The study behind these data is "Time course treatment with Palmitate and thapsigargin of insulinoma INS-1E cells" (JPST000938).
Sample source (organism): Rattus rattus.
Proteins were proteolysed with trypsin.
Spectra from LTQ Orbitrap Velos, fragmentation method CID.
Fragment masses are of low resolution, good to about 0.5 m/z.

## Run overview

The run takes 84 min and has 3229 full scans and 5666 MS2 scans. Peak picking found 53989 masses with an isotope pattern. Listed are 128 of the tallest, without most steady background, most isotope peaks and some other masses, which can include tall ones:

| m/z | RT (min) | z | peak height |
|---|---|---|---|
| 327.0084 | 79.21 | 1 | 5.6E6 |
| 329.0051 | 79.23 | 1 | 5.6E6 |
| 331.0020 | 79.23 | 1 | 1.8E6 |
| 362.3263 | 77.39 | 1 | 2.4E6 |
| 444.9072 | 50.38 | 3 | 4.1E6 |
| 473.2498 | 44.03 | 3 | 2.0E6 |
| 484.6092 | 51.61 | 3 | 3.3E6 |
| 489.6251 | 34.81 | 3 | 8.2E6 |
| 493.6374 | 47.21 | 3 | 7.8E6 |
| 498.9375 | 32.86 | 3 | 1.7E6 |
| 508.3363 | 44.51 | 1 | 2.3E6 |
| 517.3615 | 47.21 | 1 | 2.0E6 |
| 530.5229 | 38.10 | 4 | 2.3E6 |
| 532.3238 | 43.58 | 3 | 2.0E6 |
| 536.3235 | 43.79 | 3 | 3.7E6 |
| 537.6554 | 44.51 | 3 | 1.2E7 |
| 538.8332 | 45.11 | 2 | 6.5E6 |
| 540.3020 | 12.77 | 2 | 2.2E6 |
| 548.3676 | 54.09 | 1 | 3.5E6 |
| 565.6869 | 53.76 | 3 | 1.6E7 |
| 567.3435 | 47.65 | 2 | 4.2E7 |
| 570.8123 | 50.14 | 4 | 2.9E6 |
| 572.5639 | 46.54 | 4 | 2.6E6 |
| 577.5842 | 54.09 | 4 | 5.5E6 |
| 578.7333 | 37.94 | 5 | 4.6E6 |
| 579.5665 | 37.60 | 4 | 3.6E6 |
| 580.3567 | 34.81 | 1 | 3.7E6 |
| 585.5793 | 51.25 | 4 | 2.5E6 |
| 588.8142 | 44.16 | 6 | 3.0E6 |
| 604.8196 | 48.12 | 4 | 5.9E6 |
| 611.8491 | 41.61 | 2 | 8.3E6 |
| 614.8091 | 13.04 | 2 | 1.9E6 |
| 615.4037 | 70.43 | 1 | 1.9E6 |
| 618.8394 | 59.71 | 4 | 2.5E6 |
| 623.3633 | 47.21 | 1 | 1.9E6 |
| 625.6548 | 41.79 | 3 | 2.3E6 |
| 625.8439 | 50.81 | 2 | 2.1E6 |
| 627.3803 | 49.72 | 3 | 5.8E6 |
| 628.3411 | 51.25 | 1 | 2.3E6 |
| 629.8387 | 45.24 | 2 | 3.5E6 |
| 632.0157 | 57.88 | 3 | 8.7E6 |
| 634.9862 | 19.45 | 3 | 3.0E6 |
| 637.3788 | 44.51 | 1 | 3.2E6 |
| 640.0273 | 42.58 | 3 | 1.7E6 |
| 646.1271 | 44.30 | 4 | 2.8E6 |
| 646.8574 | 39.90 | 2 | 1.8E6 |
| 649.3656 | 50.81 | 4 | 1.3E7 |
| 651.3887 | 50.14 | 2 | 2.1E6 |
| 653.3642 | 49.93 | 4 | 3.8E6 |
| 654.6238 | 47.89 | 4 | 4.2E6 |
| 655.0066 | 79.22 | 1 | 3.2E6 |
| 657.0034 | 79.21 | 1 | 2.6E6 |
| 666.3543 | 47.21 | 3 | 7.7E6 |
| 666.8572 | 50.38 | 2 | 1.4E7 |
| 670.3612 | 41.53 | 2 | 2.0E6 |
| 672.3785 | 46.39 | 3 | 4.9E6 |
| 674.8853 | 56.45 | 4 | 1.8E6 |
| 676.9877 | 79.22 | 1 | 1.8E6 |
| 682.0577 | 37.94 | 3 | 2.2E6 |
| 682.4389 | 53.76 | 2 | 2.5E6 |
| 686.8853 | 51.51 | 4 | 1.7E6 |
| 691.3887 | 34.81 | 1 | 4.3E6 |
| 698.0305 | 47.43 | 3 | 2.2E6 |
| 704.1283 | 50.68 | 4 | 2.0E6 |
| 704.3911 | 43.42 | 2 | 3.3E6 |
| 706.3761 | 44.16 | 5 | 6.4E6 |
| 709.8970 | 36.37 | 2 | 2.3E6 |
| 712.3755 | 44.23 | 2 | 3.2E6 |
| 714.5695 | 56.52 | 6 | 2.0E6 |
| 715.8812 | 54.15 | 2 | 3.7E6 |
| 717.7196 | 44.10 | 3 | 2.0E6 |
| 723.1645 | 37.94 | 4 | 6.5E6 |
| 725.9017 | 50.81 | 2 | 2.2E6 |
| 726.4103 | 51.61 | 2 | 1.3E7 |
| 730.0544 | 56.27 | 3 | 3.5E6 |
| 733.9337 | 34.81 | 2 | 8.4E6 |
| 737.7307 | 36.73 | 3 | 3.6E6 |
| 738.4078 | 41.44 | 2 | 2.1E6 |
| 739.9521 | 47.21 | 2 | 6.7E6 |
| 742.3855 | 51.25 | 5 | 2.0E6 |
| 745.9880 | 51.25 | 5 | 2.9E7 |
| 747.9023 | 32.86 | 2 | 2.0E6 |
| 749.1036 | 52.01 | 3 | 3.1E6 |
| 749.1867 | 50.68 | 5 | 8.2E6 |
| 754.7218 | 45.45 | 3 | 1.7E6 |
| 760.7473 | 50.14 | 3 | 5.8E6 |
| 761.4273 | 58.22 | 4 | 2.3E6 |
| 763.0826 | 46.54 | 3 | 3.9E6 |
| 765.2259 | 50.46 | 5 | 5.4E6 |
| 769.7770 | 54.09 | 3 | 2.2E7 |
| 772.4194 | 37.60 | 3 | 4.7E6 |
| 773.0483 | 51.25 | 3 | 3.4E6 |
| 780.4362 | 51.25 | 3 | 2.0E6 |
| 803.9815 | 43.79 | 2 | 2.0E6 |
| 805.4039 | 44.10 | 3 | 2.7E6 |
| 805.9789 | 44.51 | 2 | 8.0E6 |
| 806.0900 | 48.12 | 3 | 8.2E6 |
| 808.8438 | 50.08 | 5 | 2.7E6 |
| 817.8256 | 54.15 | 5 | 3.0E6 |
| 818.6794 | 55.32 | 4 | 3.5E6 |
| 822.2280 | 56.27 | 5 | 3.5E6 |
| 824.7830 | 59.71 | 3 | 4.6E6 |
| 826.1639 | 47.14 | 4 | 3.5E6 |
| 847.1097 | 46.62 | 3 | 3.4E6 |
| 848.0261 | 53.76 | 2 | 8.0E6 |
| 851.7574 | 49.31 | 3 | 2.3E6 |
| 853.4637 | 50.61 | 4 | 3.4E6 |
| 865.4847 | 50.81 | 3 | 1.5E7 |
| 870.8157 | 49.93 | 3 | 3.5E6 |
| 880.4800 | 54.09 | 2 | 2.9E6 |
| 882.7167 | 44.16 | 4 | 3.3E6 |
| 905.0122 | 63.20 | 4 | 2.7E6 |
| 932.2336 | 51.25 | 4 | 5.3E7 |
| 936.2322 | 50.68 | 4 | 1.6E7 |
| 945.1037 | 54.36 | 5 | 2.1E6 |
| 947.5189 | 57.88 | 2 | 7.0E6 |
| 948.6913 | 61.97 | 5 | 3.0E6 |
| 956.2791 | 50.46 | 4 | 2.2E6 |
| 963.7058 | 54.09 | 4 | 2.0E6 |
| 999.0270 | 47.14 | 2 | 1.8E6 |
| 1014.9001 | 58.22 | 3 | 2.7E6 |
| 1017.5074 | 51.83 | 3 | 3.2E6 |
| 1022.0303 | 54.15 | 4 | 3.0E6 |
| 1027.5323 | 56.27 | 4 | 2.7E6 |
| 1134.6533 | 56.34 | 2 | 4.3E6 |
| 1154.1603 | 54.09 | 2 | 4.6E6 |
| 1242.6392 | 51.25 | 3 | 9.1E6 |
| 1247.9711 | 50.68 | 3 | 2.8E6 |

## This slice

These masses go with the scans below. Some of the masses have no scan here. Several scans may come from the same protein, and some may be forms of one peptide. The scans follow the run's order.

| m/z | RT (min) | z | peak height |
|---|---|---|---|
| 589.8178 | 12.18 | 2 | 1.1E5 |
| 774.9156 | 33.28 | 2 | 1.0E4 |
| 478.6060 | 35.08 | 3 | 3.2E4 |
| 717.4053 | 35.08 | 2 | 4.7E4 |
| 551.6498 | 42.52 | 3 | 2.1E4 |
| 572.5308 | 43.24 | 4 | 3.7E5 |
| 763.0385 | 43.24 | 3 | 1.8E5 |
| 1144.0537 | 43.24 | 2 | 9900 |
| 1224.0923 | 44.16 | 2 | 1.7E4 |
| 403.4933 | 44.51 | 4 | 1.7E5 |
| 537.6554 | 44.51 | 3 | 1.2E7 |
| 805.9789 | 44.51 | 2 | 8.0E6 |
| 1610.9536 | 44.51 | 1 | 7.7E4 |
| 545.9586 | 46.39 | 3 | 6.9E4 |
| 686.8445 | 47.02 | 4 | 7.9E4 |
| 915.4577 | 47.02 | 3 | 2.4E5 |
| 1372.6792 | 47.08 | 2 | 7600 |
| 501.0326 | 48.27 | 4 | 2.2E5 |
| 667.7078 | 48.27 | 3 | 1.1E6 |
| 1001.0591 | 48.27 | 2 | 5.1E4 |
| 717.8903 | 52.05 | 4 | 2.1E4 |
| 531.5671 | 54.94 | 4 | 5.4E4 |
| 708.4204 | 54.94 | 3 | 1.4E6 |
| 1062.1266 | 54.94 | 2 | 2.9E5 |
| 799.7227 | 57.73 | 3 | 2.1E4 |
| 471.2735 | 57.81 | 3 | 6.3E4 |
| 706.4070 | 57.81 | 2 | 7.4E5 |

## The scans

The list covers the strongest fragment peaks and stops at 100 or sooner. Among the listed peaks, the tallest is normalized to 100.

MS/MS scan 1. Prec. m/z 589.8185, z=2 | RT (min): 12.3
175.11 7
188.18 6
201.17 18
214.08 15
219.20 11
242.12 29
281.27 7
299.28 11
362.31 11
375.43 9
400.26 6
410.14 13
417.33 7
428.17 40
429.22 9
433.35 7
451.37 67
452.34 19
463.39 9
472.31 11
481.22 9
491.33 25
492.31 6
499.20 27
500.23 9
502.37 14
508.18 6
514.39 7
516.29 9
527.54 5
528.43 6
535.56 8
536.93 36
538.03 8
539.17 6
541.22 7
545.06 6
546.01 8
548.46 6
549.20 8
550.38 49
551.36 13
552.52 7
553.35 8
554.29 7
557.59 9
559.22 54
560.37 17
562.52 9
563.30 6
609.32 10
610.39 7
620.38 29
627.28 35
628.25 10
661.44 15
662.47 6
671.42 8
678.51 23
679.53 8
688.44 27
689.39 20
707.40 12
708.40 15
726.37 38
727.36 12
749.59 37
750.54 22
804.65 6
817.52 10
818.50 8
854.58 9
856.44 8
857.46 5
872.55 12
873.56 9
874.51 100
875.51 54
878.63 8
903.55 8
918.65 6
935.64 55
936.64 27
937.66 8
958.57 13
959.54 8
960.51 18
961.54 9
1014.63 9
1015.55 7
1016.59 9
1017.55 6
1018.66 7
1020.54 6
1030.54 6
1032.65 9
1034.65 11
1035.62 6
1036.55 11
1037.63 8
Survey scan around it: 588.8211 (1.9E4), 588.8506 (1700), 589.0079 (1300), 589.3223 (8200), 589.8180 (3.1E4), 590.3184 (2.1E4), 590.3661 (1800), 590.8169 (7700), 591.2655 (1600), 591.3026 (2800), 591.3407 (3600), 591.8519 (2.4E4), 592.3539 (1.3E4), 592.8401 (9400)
Peptide: (itraq8)-GEESPVTR
Assignment confidence: 0.90
Other candidates: none
From: Protein unc-45 homolog A (Unc45a, Q32PZ3, Rattus norvegicus)
Fragment matches:
y5: 559.22
b3: 620.38
y6: 688.44
b2: 491.33
y5 iso1: 560.37
b4: 707.40
y4: 472.31
b1: 362.31
y7: 817.52
y3: 375.43
a2: 463.39
y6-NH3: 671.42
b6: 903.55
y5-H2O: 541.22
y1: 175.11
b2 iso1: 492.31
b5: 804.65

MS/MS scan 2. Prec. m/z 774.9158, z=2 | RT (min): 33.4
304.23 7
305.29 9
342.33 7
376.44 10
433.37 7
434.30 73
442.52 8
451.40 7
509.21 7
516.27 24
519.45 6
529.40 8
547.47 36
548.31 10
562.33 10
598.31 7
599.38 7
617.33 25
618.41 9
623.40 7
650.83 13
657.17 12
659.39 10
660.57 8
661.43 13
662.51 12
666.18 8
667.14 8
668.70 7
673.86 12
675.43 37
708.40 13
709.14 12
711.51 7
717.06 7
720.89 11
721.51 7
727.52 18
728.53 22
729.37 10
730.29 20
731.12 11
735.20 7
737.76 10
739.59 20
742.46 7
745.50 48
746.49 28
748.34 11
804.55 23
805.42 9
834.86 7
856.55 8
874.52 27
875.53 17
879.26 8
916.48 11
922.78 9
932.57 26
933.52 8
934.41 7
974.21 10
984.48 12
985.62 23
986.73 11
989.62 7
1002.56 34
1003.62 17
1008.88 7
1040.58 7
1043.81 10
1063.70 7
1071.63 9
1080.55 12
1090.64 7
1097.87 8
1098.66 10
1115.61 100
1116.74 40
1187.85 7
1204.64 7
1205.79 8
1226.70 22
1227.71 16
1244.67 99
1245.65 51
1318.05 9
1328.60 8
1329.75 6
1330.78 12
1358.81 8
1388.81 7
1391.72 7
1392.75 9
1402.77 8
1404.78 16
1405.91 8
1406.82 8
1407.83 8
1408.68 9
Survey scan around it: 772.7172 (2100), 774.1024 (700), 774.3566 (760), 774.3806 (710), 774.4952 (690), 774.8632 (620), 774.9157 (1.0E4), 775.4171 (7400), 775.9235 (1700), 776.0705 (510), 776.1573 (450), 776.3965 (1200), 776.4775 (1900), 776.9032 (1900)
Peptide: (itraq8)-ELQEQTGNLGR
Assignment confidence: 0.99
Other candidates: none
From: Ciliary rootlet coiled-coil, rootletin (Crocc, A0A8I5ZN13, Rattus norvegicus)
Fragment matches:
y10: 1115.61
b1: 434.30
y7: 745.50
y10 iso1: 1116.74
b3: 675.43
b2: 547.47
y9: 1002.56
y7 iso1: 746.49
y8: 874.52
b5: 932.57
y6: 617.33
y5: 516.27
b4: 804.55
y9 iso1: 1003.62
y8 iso1: 875.53
b2 iso1: 548.31
b4 iso1: 805.42
y6 iso1: 618.41
b5 iso1: 933.52
b2-H2O: 529.40
b7: 1090.64
b8: 1204.64
a2: 519.45

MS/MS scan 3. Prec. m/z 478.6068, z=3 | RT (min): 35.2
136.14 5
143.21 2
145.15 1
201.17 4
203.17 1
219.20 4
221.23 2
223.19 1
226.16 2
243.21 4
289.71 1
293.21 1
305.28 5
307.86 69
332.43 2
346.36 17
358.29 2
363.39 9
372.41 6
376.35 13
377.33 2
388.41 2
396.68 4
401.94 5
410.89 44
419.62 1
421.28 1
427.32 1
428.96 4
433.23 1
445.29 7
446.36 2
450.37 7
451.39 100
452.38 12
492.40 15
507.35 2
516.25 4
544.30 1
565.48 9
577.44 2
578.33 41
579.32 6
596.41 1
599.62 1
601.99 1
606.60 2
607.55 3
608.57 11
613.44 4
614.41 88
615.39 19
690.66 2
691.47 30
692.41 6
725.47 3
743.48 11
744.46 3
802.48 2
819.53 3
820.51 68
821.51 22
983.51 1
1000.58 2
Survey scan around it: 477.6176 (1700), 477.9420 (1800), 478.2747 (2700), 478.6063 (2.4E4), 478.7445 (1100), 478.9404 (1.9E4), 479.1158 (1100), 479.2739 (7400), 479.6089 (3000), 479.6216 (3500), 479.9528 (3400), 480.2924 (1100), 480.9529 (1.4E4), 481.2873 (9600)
Peptide: (itraq8)-ASDLEYK(itraq8)
Assignment confidence: 0.99
Other candidates: none
From: UTP6 small subunit processome component (Utp6, F1M805, Rattus norvegicus)
Fragment matches:
y1: 451.39
y2: 614.41
y2^2: 307.86
b5: 820.51
b5^2: 410.89
b3: 578.33
b4: 691.47
b5 iso1: 821.51
y2 iso1: 615.39
b4^2: 346.36
b6^2: 492.40
b1: 376.35
y1 iso1: 452.38
y3: 743.48
b2-H2O: 445.29
b3 iso1: 579.32
y3^2: 372.41
b4 iso1: 692.41
imm. Y: 136.14
b5-H2O^2: 401.94
y4^2: 428.96
y3-H2O: 725.47
y3 iso1: 744.46
b5-H2O: 802.48
b2-H2O iso1: 446.36
b1 iso1: 377.33

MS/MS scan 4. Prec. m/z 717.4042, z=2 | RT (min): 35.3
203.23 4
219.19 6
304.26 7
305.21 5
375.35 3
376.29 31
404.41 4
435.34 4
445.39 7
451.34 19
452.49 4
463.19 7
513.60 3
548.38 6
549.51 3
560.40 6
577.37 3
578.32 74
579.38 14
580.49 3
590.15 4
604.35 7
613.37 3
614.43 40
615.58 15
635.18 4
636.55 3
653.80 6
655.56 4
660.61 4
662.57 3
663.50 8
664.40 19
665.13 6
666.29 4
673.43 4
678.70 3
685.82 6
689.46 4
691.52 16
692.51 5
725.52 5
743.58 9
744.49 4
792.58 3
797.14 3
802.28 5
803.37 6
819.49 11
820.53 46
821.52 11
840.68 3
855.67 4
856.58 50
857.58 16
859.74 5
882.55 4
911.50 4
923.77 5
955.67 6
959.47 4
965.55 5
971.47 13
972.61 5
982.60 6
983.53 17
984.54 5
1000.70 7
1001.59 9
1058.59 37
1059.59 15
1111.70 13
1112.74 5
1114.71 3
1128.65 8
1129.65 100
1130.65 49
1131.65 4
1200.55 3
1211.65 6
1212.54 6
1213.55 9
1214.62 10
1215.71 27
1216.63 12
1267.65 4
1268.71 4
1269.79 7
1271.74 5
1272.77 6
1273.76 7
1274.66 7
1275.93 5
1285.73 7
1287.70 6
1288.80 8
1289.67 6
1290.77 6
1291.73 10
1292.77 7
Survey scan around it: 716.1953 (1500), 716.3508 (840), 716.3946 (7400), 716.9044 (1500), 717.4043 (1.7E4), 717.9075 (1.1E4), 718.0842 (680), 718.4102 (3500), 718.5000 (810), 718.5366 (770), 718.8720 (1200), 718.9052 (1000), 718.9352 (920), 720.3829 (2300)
The same neutral mass as scan 3, at another charge and at about the same time. Recurring here: scan 3's b1, b3, b4, b5, y1, y2 and y3.
Peptide: (itraq8)-ASDLEYK(itraq8)
Assignment confidence: 0.99
Other candidates: none
From: UTP6 small subunit processome component (Utp6, F1M805, Rattus norvegicus)
Fragment matches:
b3: 578.32
y4: 856.58
b5: 820.53
y2: 614.43
y6: 1058.59
b1: 376.29
y1: 451.34
b6: 983.53
b4: 691.52
y4 iso1: 857.58
y2 iso1: 615.58
y6 iso1: 1059.59
b3 iso1: 579.38
y5: 971.47
b5 iso1: 821.52
y3: 743.58
b2-H2O: 445.39
b3-H2O: 560.40
b4 iso1: 692.51
b6 iso1: 984.54
b6-H2O: 965.55
y5 iso1: 972.61
y3-H2O: 725.52
b4-H2O: 673.43
y3 iso1: 744.49
y1 iso1: 452.49
a2: 435.34

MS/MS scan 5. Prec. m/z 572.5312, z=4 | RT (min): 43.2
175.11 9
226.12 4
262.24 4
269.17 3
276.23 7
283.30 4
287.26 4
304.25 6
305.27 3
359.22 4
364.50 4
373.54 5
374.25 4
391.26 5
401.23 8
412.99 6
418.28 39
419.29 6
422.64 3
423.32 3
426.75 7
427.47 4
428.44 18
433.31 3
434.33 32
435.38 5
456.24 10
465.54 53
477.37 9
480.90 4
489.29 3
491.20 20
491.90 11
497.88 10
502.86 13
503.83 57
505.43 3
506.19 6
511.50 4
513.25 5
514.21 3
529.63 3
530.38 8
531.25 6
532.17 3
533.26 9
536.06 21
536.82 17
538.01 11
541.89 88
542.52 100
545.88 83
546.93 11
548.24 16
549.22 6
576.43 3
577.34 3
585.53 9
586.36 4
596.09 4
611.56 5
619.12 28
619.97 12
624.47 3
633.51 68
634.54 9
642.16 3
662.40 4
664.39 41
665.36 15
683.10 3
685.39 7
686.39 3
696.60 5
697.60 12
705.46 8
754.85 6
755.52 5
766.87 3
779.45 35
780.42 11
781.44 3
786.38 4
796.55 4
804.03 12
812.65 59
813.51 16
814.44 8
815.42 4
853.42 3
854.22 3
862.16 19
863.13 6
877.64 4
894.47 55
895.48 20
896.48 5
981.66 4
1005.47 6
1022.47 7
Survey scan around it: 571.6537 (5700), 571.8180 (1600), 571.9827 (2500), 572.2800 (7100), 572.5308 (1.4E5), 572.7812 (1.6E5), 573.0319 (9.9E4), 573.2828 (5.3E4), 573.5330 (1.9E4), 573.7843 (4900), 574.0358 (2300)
Peptide: (itraq8)-EVYREHFQDDVFNER
Assignment confidence: 0.99
Other candidates: none
From: Nicotinamide phosphoribosyltransferase (Nampt, Q80Z29, Rattus norvegicus)
Fragment matches:
b7^2: 633.51
b10^2: 812.65
b9^3: 503.83
y7: 894.47
b8^3: 465.54
y5: 664.39
y3: 418.28
y6: 779.45
b1: 434.33
y7 iso1: 895.48
b11^2: 862.16
y4-NH3: 548.24
y5 iso1: 665.36
y8-H2O^2: 502.86
b8^2: 697.60
y6 iso1: 780.42
y9^2: 585.53
y1: 175.11
b2: 533.26
y3-NH3: 401.23
y8: 1022.47
y4-NH3 iso1: 549.22
y3 iso1: 419.29
y2: 304.25
b1 iso1: 435.38
y12^2: 796.55
b5: 981.66
a2: 505.43

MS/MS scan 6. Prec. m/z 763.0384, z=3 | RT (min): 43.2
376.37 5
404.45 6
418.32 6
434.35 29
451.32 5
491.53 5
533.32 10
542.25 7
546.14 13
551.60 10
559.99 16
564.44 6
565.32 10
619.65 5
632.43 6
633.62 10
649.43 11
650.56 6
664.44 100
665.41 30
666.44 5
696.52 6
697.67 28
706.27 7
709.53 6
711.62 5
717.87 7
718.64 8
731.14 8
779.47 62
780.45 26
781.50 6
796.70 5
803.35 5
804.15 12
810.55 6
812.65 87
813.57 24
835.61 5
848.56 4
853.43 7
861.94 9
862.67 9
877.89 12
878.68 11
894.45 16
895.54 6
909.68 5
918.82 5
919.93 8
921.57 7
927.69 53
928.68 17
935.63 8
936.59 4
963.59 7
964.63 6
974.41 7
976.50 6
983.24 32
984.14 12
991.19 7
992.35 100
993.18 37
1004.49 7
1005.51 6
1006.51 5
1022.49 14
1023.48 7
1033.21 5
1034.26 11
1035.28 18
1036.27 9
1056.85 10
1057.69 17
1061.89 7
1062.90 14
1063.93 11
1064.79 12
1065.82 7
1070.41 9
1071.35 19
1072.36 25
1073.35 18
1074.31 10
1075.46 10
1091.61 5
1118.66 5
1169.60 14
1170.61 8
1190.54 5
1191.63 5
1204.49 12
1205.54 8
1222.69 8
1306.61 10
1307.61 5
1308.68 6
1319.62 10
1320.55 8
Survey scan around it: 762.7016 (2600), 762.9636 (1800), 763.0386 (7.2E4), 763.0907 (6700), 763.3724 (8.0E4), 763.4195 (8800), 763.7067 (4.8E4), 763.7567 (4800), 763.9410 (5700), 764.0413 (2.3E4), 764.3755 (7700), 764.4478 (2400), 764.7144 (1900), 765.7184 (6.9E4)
Same neutral mass as scan 5, at another charge and at about the same time. The peaks in common include that scan's b8^2, b10^2, b11^2, y3, y5, y6, y7 and y8.
Peptide: (itraq8)-EVYREHFQDDVFNER
Assignment confidence: 0.99
Other candidates: none
From: Nicotinamide phosphoribosyltransferase (Nampt, Q80Z29, Rattus norvegicus)
Fragment matches:
y5: 664.44
b13^2: 992.35
b10^2: 812.65
y6: 779.47
y14^2: 927.69
y5 iso1: 665.41
b1: 434.35
b8^2: 697.67
y6 iso1: 780.45
b6^2: 559.99
y7: 894.45
y8: 1022.49
y9: 1169.60
y13^2: 877.89
b2: 533.32
b7^2: 633.62
y4: 565.32
y10: 1306.61
b11^2: 861.94
y9 iso1: 1170.61
b12^2: 935.63
b5-H2O: 963.59
y8 iso1: 1023.48
y8-H2O: 1004.49
b3: 696.52
y3: 418.32
y7 iso1: 895.54
y10 iso1: 1307.61
b6: 1118.66

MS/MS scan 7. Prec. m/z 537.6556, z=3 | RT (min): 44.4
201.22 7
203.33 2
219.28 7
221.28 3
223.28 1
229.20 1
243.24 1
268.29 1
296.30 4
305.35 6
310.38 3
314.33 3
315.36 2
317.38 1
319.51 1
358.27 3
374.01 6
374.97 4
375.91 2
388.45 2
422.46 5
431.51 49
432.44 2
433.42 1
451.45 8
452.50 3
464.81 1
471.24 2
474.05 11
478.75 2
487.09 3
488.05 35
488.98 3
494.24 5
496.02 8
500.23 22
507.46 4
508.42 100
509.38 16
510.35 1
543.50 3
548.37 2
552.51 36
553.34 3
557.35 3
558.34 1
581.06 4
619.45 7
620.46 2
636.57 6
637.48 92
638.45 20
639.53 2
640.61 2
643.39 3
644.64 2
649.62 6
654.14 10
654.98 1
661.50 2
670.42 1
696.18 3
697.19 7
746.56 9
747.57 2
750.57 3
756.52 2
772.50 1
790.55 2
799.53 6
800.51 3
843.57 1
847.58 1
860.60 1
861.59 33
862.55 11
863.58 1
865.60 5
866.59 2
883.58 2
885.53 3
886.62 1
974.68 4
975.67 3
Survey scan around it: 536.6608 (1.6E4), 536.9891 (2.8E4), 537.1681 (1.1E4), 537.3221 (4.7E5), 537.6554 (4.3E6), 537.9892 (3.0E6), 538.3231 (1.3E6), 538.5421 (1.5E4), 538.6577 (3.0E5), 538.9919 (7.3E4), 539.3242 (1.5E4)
Peptide: (ac)-ASLK(itraq8)DLEGK(itraq8)
Assignment confidence: 0.99
Other candidates: none
From: Fatty acid-binding protein 5 (Fabp5, P55053, Rattus norvegicus)
Fragment matches:
y2: 508.42
y3: 637.48
b5^2: 431.51
b7^2: 552.51
b6^2: 488.05
b5: 861.59
y8^3: 500.23
y3 iso1: 638.45
y2 iso1: 509.38
b5 iso1: 862.55
b4: 746.56
y1: 451.45
b2: 201.22
y3-H2O: 619.45
y6^2: 649.62
b4^2: 374.01
y5: 865.60
b8^2: 581.06
b6: 974.68
y4: 750.57
y1 iso1: 452.50
b3: 314.33
b6 iso1: 975.67
y5 iso1: 866.59
b4 iso1: 747.57
y3-H2O iso1: 620.46

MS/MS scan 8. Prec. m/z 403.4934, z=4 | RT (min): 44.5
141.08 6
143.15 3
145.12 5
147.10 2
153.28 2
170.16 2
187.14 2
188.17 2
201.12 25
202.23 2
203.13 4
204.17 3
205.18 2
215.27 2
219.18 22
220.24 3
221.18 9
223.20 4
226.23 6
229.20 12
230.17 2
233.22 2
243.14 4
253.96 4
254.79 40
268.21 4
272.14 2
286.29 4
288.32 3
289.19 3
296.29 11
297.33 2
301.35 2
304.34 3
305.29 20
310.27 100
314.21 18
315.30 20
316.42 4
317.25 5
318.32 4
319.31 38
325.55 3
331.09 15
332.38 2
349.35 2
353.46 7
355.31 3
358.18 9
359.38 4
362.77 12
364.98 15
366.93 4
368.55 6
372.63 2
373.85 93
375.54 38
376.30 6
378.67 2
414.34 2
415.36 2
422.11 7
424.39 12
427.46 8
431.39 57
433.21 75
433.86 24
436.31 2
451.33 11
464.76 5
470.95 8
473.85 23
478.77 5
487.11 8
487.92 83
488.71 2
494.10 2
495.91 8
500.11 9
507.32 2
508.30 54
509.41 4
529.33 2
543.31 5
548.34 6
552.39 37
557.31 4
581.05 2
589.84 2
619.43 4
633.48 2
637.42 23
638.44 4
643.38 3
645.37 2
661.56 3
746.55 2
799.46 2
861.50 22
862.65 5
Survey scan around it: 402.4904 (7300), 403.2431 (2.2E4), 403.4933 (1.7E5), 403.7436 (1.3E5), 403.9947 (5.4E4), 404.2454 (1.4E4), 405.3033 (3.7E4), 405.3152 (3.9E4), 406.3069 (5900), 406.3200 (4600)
Same neutral mass as scan 7, in a different charge state and at about the same time. The peaks in common include scan 7's b5, b5^2, b6^2, b7^2, y1, y2, y3 and y8^3.
Peptide: (ac)-ASLK(itraq8)DLEGK(itraq8)
Assignment confidence: 0.99
Other candidates: none
From: Fatty acid-binding protein 5 (Fabp5, P55053, Rattus norvegicus)
Fragment matches:
b4^2: 373.85
b6^2: 487.92
y5^2: 433.21
b5^2: 431.39
y2: 508.30
y2^2: 254.79
y4^2: 375.54
y3^2: 319.31
b7^2: 552.39
b2: 201.12
y3: 637.42
b5: 861.50
b3: 314.21
b4-H2O^2: 364.98
y5-H2O^2: 424.39
b3-H2O: 296.29
y1: 451.33
y8^3: 500.11
y7^3: 470.95
b5 iso1: 862.65
y3 iso1: 638.44
y3-H2O: 619.43
y2 iso1: 509.41
a3: 286.29

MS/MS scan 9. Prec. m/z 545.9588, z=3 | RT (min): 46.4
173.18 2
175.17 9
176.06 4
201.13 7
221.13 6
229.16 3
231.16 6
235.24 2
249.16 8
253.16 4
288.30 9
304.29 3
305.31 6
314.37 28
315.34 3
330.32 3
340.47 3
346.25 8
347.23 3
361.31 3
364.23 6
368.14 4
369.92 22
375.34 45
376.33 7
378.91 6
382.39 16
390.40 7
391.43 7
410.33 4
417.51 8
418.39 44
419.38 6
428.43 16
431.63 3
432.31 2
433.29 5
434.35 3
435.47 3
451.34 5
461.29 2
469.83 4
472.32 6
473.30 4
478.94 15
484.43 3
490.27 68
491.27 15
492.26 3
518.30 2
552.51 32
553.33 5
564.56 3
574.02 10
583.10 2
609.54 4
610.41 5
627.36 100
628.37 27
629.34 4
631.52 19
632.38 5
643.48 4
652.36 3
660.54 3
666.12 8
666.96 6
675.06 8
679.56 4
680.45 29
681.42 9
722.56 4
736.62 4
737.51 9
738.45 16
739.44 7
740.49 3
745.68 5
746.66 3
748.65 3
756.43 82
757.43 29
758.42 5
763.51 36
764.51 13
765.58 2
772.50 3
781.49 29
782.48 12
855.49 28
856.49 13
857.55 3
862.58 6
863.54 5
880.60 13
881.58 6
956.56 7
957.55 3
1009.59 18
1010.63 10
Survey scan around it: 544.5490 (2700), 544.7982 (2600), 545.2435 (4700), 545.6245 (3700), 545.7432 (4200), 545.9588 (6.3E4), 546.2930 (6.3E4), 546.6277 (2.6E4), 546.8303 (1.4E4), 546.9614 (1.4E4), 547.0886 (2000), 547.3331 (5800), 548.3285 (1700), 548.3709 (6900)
Peptide: (itraq8)-LDFTVEHDSLR
Assignment confidence: 0.99
Other candidates: none
From: Nodal modulator 1 (Nomo1, D3ZSA9, Rattus norvegicus)
Fragment matches:
y5: 627.36
y6: 756.43
y4: 490.27
y3: 375.34
b1: 418.39
b4-H2O: 763.51
y9^2: 552.51
b4: 781.49
b3: 680.45
y6 iso1: 757.43
y7: 855.49
y5^2: 314.37
y5 iso1: 628.37
y6-H2O^2: 369.92
b8^2: 631.52
b6: 1009.59
y6-H2O: 738.45
y7^2: 428.43
y4 iso1: 491.27
y8^2: 478.94
y7 iso1: 856.49
b4-H2O iso1: 764.51
b5: 880.60
b4 iso1: 782.48
b6 iso1: 1010.63
b7^2: 574.02
b3 iso1: 681.42
y1: 175.17
y2: 288.30
y3 iso1: 376.33
a1: 390.40
y8: 956.56
y4-H2O: 472.32
b5 iso1: 881.58
b1 iso1: 419.38
y8 iso1: 957.55

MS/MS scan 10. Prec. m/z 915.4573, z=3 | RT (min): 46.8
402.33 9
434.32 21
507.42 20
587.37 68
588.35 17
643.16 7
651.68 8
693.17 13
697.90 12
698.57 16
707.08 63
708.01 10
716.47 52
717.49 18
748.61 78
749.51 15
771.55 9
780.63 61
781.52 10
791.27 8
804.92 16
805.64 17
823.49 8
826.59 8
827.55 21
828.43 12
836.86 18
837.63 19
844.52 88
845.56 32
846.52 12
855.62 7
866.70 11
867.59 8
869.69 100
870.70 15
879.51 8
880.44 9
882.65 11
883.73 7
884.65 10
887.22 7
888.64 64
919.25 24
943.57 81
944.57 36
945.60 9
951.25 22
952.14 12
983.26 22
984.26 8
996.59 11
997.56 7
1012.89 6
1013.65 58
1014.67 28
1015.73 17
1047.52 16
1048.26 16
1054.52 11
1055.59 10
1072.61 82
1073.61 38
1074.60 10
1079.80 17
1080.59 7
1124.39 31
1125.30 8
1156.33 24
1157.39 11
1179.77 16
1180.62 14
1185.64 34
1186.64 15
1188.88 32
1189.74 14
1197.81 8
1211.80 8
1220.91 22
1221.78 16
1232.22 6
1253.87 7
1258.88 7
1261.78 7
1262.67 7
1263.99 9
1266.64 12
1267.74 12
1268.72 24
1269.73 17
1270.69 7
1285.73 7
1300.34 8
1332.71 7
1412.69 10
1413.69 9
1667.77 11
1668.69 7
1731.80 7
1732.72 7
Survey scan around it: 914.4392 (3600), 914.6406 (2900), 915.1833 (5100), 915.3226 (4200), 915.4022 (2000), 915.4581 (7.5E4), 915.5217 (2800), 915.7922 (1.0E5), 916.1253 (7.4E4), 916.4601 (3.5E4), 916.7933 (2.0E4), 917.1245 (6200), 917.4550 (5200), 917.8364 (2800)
Peptide: (itraq8)-EFRFEPSSQM(ox)IEVQEGQNLR
Assignment confidence: 0.99
Other candidates: none
From: Nodal modulator 1 (Nomo1, D3ZSA9, Rattus norvegicus)
Fragment matches:
y7: 844.52
y9: 1072.61
y8: 943.57
y5: 587.37
b9^2: 707.08
b10^2: 780.63
b5: 1013.65
y6: 716.47
y9 iso1: 1073.61
y8 iso1: 944.57
y10: 1185.64
y7 iso1: 845.56
b5 iso1: 1014.67
y19^2: 1156.33
b13^2: 951.25
b1: 434.32
b5^2: 507.42
b11^2: 836.86
y6 iso1: 717.49
b15^2: 1079.80
y5 iso1: 588.35
b7-H2O: 1179.77
y10 iso1: 1186.64
b8-H2O: 1266.64
b8-H2O iso1: 1267.74
y15^2: 866.70
b5-NH3: 996.59
b9: 1412.69
b4: 884.65
b9 iso1: 1413.69
y3: 402.33
b7: 1197.81
b8^2: 643.16
b19^2: 1285.73
y15 iso1: 1732.72
y11: 1332.71
y15: 1731.80
b5-NH3 iso1: 997.56

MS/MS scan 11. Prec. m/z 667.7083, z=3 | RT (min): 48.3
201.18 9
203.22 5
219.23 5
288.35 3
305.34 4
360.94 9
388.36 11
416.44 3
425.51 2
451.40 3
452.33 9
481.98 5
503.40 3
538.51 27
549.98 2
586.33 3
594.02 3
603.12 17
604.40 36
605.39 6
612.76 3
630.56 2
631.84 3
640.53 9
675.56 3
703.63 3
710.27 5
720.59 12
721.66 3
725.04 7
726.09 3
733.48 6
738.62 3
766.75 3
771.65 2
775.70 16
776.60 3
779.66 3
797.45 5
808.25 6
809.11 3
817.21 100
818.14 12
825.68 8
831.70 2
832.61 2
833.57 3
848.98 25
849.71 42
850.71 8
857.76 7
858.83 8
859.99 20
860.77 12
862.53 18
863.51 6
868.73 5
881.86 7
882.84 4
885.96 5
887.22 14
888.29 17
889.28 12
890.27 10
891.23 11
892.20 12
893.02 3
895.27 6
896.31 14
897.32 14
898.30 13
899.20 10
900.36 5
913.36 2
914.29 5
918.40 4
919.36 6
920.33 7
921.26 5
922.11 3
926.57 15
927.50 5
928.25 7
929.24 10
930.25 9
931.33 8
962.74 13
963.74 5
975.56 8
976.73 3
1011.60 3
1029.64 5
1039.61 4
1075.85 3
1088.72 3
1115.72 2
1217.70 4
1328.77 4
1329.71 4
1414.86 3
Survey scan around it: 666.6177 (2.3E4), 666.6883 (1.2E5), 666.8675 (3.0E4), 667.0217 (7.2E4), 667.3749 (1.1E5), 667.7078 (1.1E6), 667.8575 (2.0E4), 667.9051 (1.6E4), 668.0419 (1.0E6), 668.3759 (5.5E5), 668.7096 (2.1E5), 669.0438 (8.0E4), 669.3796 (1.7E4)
Peptide: (itraq8)-M(ox)TDEEILEK(itraq8)LR
Assignment confidence: 0.99
Other candidates: none
From: Serine/threonine-protein kinase PAK 3 (Pak3, Q62829, Rattus norvegicus)
Fragment matches:
y4: 849.71
y6^2: 538.51
y7^2: 603.12
y10^2: 775.70
b5: 926.57
y5: 962.74
y3: 720.59
b1: 452.33
a3: 640.53
y3^2: 360.94
y4 iso1: 850.71
y9^2: 725.04
b9^2: 857.76
b5 iso1: 927.50
b4: 797.45
b10^2: 914.29
y5^2: 481.98
y5 iso1: 963.74
b6: 1039.61
y3-NH3: 703.63
y3 iso1: 721.66
y2: 288.35
y6: 1075.85
y4-H2O: 831.70

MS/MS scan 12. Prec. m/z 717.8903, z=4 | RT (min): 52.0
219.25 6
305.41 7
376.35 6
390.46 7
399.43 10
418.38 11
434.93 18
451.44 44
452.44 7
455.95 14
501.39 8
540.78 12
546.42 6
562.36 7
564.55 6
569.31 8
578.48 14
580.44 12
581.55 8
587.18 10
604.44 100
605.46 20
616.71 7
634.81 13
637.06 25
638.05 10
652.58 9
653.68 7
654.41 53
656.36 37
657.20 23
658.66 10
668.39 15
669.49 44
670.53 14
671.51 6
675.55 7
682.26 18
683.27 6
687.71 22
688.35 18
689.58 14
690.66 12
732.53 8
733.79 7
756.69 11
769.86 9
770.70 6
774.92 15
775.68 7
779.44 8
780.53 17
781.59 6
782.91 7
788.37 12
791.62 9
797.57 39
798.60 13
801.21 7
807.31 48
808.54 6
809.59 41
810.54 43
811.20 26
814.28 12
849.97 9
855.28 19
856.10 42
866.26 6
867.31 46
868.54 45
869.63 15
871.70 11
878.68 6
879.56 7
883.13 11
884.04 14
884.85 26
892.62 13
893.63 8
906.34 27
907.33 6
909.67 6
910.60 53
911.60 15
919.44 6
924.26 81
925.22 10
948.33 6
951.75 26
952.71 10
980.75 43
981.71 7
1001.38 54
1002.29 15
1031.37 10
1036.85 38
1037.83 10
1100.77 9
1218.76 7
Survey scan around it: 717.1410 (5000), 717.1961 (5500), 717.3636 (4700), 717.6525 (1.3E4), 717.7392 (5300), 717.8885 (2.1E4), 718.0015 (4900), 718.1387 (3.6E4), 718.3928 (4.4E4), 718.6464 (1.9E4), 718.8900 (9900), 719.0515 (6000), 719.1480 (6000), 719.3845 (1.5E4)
Peptide: (itraq8)-LQADFK(itraq8)ISDDC(cam)VAQW(diox)K(itraq8)
Assignment confidence: 0.90
Other candidates: none
From: Tyrosine--tRNA ligase, cytoplasmic (Yars1, Q4KM49, Rattus norvegicus)
Fragment matches:
b12^2: 1001.38
y1: 451.44
y2: 669.49
y3: 797.57
b13^2: 1036.85
b6^2: 656.36
b11^2: 951.75
y4^2: 434.93
y3-NH3: 780.53
y2 iso1: 670.53
y3 iso1: 798.60
b9^2: 814.28
b10^2: 871.70
b8^2: 756.69
b1: 418.38
y3^2: 399.43
b14^2: 1100.77
b4: 732.53
y1 iso1: 452.44
a1: 390.46
b5: 879.56
b2: 546.42
y6^2: 564.55
y3-NH3 iso1: 781.59

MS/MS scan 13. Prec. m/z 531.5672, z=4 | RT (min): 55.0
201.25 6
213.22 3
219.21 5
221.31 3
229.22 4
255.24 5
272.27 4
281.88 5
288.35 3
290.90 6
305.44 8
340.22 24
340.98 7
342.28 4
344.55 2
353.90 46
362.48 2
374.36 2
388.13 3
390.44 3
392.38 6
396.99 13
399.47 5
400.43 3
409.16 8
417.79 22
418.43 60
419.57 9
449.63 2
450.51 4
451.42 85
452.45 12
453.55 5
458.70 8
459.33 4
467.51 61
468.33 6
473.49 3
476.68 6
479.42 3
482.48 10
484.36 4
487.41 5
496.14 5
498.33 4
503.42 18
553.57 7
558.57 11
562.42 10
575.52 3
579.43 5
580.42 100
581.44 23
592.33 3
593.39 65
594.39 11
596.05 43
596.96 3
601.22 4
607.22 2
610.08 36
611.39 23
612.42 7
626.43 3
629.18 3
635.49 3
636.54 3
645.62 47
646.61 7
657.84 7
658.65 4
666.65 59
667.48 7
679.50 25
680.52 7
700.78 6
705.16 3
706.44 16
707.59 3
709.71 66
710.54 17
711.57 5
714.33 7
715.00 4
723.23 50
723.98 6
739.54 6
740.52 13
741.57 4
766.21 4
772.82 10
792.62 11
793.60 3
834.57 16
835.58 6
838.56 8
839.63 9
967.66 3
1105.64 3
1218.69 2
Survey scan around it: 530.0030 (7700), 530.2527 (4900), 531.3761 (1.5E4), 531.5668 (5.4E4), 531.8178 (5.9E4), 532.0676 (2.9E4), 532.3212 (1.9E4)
Peptide: (itraq8)-SSNIQVGDLILVEK(itraq8)
Assignment confidence: 0.99
Other candidates: none
From: Phospholipid-transporting ATPase (Atp9a, A0A8I6GI47, Rattus norvegicus)
Fragment matches:
y2: 580.42
y1: 451.42
y10^2: 709.71
b3: 593.39
b6^2: 467.51
b10^2: 666.65
b11^2: 723.23
y9^2: 645.62
b4^2: 353.90
y8^2: 596.05
b9^2: 610.08
y3: 679.50
y3^2: 340.22
y2 iso1: 581.44
b5^2: 417.79
b4: 706.44
b5: 834.57
y4^2: 396.99
y1 iso1: 452.45
b3 iso1: 594.39
y7-H2O^2: 558.57
y4: 792.62
b12^2: 772.82
y2-H2O: 562.42
y3 iso1: 680.52
b5 iso1: 835.58
b1: 392.38
y11^2: 766.21
b2: 479.42
b4 iso1: 707.59
y4 iso1: 793.60
b8: 1105.64
b9: 1218.69

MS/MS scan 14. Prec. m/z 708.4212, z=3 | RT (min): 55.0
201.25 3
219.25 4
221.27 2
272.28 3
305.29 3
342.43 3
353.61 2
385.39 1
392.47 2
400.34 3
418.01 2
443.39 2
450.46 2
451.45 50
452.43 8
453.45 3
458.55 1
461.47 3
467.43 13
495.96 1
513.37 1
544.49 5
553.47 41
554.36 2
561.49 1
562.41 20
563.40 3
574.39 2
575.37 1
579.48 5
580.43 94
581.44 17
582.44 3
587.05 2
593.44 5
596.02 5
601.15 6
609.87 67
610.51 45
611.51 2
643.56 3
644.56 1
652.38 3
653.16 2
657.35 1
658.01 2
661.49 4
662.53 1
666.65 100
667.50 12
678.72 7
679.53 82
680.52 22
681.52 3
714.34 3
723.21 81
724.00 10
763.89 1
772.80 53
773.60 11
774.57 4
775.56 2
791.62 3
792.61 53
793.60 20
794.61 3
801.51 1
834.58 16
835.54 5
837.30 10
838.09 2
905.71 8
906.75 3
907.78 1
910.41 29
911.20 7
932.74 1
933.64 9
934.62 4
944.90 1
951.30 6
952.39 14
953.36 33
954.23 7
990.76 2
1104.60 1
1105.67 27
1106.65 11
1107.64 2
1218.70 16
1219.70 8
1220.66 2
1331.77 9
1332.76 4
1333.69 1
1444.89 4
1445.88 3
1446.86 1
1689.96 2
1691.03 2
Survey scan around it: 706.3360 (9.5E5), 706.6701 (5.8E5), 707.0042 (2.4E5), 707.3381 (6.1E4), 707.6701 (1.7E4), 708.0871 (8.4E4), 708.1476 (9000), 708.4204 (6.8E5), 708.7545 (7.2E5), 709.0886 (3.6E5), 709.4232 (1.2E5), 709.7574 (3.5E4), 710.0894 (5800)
The same neutral mass as scan 13, at another charge and at about the same time. Recurring here: scan 13's b10^2, b11^2, b12^2, y1, y2, y3, y4 and y8^2.
Peptide: (itraq8)-SSNIQVGDLILVEK(itraq8)
Assignment confidence: 0.99
Other candidates: none
From: Phospholipid-transporting ATPase (Atp9a, A0A8I6GI47, Rattus norvegicus)
Fragment matches:
b10^2: 666.65
y2: 580.43
y3: 679.53
b11^2: 723.21
b9^2: 609.87
y4: 792.61
b12^2: 772.80
y1: 451.45
b8^2: 553.47
b8: 1105.67
y3 iso1: 680.52
y4 iso1: 793.60
y2-H2O: 562.41
y2 iso1: 581.44
b5: 834.58
b9: 1218.70
b6^2: 467.43
b8 iso1: 1106.65
b13^2: 837.30
b6: 933.64
b10: 1331.77
y5: 905.71
y1 iso1: 452.43
b9 iso1: 1219.70
b3: 593.44
y8^2: 596.02
b8-H2O^2: 544.49
b5 iso1: 835.54
b10 iso1: 1332.76
y3-H2O: 661.49
b11: 1444.89
b6 iso1: 934.62
y5 iso1: 906.75
b11 iso1: 1445.88
b1: 392.47
y3-H2O iso1: 662.53

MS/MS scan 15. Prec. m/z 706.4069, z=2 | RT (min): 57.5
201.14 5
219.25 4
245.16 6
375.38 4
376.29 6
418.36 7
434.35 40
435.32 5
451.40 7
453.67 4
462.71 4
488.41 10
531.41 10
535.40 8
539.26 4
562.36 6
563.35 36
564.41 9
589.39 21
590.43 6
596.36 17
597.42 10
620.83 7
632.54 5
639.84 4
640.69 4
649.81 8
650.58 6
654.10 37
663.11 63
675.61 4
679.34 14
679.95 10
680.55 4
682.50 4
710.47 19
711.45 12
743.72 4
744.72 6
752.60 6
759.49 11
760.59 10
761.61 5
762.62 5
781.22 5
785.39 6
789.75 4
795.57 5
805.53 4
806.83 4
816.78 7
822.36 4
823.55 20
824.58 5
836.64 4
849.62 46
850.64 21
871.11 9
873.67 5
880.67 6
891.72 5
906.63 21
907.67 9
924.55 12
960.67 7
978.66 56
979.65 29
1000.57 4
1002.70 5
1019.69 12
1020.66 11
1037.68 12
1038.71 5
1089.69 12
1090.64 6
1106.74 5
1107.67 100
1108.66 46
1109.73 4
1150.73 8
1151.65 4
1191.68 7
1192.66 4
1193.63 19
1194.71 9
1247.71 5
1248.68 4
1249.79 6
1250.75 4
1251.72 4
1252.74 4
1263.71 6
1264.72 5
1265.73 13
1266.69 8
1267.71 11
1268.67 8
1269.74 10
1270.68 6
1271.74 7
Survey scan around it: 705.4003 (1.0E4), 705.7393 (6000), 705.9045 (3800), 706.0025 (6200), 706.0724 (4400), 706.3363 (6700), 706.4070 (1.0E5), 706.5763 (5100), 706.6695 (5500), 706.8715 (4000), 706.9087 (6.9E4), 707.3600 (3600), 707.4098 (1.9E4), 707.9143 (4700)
Peptide: (itraq8)-EEFLTLIRS
Assignment confidence: 0.99
Other candidates: none
From: GTP cyclohydrolase 1 (Gch1, P22288, Rattus norvegicus)
Fragment matches:
y8: 978.66
y7: 849.62
b1: 434.35
b8^2: 654.10
b2: 563.35
y8 iso1: 979.65
y7 iso1: 850.64
y5: 589.39
b5-H2O: 906.63
b4: 823.55
b3: 710.47
b6: 1037.68
b5: 924.55
b6-H2O: 1019.69
y4: 488.41
b2 iso1: 564.41
b5-H2O iso1: 907.67
b7: 1150.73
a2: 535.40
y8-H2O: 960.67
y2-NH3: 245.16
y5 iso1: 590.43
a4: 795.57
b4 iso1: 824.58
b1 iso1: 435.32
b6 iso1: 1038.71
y3: 375.38
b7 iso1: 1151.65
b4-H2O: 805.53
a3: 682.50

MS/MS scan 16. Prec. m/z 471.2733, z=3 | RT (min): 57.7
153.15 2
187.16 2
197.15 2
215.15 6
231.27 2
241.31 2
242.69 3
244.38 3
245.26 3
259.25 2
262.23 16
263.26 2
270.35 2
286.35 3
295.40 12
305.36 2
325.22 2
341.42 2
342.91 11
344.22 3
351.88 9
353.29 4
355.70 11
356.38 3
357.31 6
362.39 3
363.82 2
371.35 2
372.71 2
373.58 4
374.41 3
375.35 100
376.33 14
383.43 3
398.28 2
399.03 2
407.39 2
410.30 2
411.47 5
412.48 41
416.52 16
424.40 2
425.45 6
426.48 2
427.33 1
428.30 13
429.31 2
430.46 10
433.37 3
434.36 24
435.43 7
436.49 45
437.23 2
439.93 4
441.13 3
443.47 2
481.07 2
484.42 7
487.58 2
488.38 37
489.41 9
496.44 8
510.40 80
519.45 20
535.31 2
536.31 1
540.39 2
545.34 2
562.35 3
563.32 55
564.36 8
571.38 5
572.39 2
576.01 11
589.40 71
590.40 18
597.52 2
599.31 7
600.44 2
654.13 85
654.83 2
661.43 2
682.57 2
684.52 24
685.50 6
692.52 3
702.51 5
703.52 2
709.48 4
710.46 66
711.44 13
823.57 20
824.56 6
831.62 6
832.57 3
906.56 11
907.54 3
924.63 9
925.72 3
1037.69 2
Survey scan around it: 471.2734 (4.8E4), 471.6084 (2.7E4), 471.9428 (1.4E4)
The same neutral mass as scan 15, at another charge and at about the same time. Recurring here: that scan's b3, b4, b5, b6, b8^2, y3, y4 and y5.
Peptide: (itraq8)-EEFLTLIRS
Assignment confidence: 0.99
Other candidates: none
From: GTP cyclohydrolase 1 (Gch1, P22288, Rattus norvegicus)
Fragment matches:
y3: 375.35
b8^2: 654.13
b6-H2O^2: 510.40
y5: 589.40
b3: 710.46
b2: 563.32
b4^2: 412.48
y4: 488.38
b1: 434.36
y6-H2O: 684.52
b6^2: 519.45
b4: 823.57
y5 iso1: 590.40
y7-H2O^2: 416.52
y2: 262.23
y3 iso1: 376.33
b3 iso1: 711.44
y5^2: 295.40
b7^2: 576.01
b5-H2O: 906.56
y6-H2O^2: 342.91
y4 iso1: 489.41
y6^2: 351.88
b5: 924.63
b2 iso1: 564.36
b1 iso1: 435.43
y7^2: 425.45
b4 iso1: 824.56
y7-H2O: 831.62
y3-H2O: 357.31
y6: 702.51
b3-H2O: 692.52
b5-H2O iso1: 907.54
b5 iso1: 925.72
b2-H2O: 545.34
b6: 1037.69
y6 iso1: 703.52

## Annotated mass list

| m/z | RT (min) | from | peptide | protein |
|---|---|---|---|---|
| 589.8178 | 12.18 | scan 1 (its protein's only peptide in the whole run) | (itraq8)-GEESPVTR | Unc45a (rests on one peptide) |
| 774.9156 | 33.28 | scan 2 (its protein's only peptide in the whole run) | (itraq8)-ELQEQTGNLGR | Crocc (rests on one peptide) |
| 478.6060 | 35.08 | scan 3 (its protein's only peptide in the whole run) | (itraq8)-ASDLEYK(itraq8) | Utp6 (rests on one peptide) |
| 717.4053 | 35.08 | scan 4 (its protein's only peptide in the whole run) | (itraq8)-ASDLEYK(itraq8) | Utp6 (rests on one peptide) |
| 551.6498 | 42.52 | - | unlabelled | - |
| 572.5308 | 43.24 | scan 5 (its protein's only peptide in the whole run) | (itraq8)-EVYREHFQDDVFNER | Nampt (rests on one peptide) |
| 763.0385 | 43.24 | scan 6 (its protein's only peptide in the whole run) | (itraq8)-EVYREHFQDDVFNER | Nampt (rests on one peptide) |
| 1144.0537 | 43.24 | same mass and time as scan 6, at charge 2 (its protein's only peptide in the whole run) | (itraq8)-EVYREHFQDDVFNER | Nampt (rests on one peptide) |
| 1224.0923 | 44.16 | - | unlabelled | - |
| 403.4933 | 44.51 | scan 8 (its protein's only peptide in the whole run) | (ac)-ASLK(itraq8)DLEGK(itraq8) | Fabp5 (rests on one peptide) |
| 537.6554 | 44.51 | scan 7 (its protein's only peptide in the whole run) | (ac)-ASLK(itraq8)DLEGK(itraq8) | Fabp5 (rests on one peptide) |
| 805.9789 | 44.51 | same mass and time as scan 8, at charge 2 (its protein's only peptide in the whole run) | (ac)-ASLK(itraq8)DLEGK(itraq8) | Fabp5 (rests on one peptide) |
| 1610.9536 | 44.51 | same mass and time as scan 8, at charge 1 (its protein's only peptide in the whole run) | (ac)-ASLK(itraq8)DLEGK(itraq8) | Fabp5 (rests on one peptide) |
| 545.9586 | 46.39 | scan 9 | (itraq8)-LDFTVEHDSLR | Nomo1 |
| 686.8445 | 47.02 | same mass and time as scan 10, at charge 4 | (itraq8)-EFRFEPSSQM(ox)IEVQEGQNLR | Nomo1 |
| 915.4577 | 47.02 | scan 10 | (itraq8)-EFRFEPSSQM(ox)IEVQEGQNLR | Nomo1 |
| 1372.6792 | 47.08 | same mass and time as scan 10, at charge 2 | (itraq8)-EFRFEPSSQM(ox)IEVQEGQNLR | Nomo1 |
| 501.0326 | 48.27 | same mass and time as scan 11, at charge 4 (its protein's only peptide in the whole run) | (itraq8)-M(ox)TDEEILEK(itraq8)LR | Pak3 (rests on one peptide) |
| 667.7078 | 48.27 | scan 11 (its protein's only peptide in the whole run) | (itraq8)-M(ox)TDEEILEK(itraq8)LR | Pak3 (rests on one peptide) |
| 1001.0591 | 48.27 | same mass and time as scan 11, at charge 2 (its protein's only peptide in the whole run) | (itraq8)-M(ox)TDEEILEK(itraq8)LR | Pak3 (rests on one peptide) |
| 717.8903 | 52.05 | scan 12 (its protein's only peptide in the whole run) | (itraq8)-LQADFK(itraq8)ISDDC(cam)VAQW(diox)K(itraq8) | Yars1 (rests on one peptide) |
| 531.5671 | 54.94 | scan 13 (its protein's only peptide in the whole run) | (itraq8)-SSNIQVGDLILVEK(itraq8) | Atp9a (rests on one peptide) |
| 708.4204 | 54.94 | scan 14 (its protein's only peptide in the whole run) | (itraq8)-SSNIQVGDLILVEK(itraq8) | Atp9a (rests on one peptide) |
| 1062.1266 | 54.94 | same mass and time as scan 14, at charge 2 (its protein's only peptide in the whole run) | (itraq8)-SSNIQVGDLILVEK(itraq8) | Atp9a (rests on one peptide) |
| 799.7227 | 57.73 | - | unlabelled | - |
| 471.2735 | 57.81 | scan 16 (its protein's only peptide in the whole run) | (itraq8)-EEFLTLIRS | Gch1 (rests on one peptide) |
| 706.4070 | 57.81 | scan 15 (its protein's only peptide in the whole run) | (itraq8)-EEFLTLIRS | Gch1 (rests on one peptide) |

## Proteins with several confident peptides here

- Scans 9 and 10: 2 peptides of Nodal modulator 1 (Nomo1, D3ZSA9, Rattus norvegicus). These scans cover residues 301-311 and 924-943 of its 1230 residues.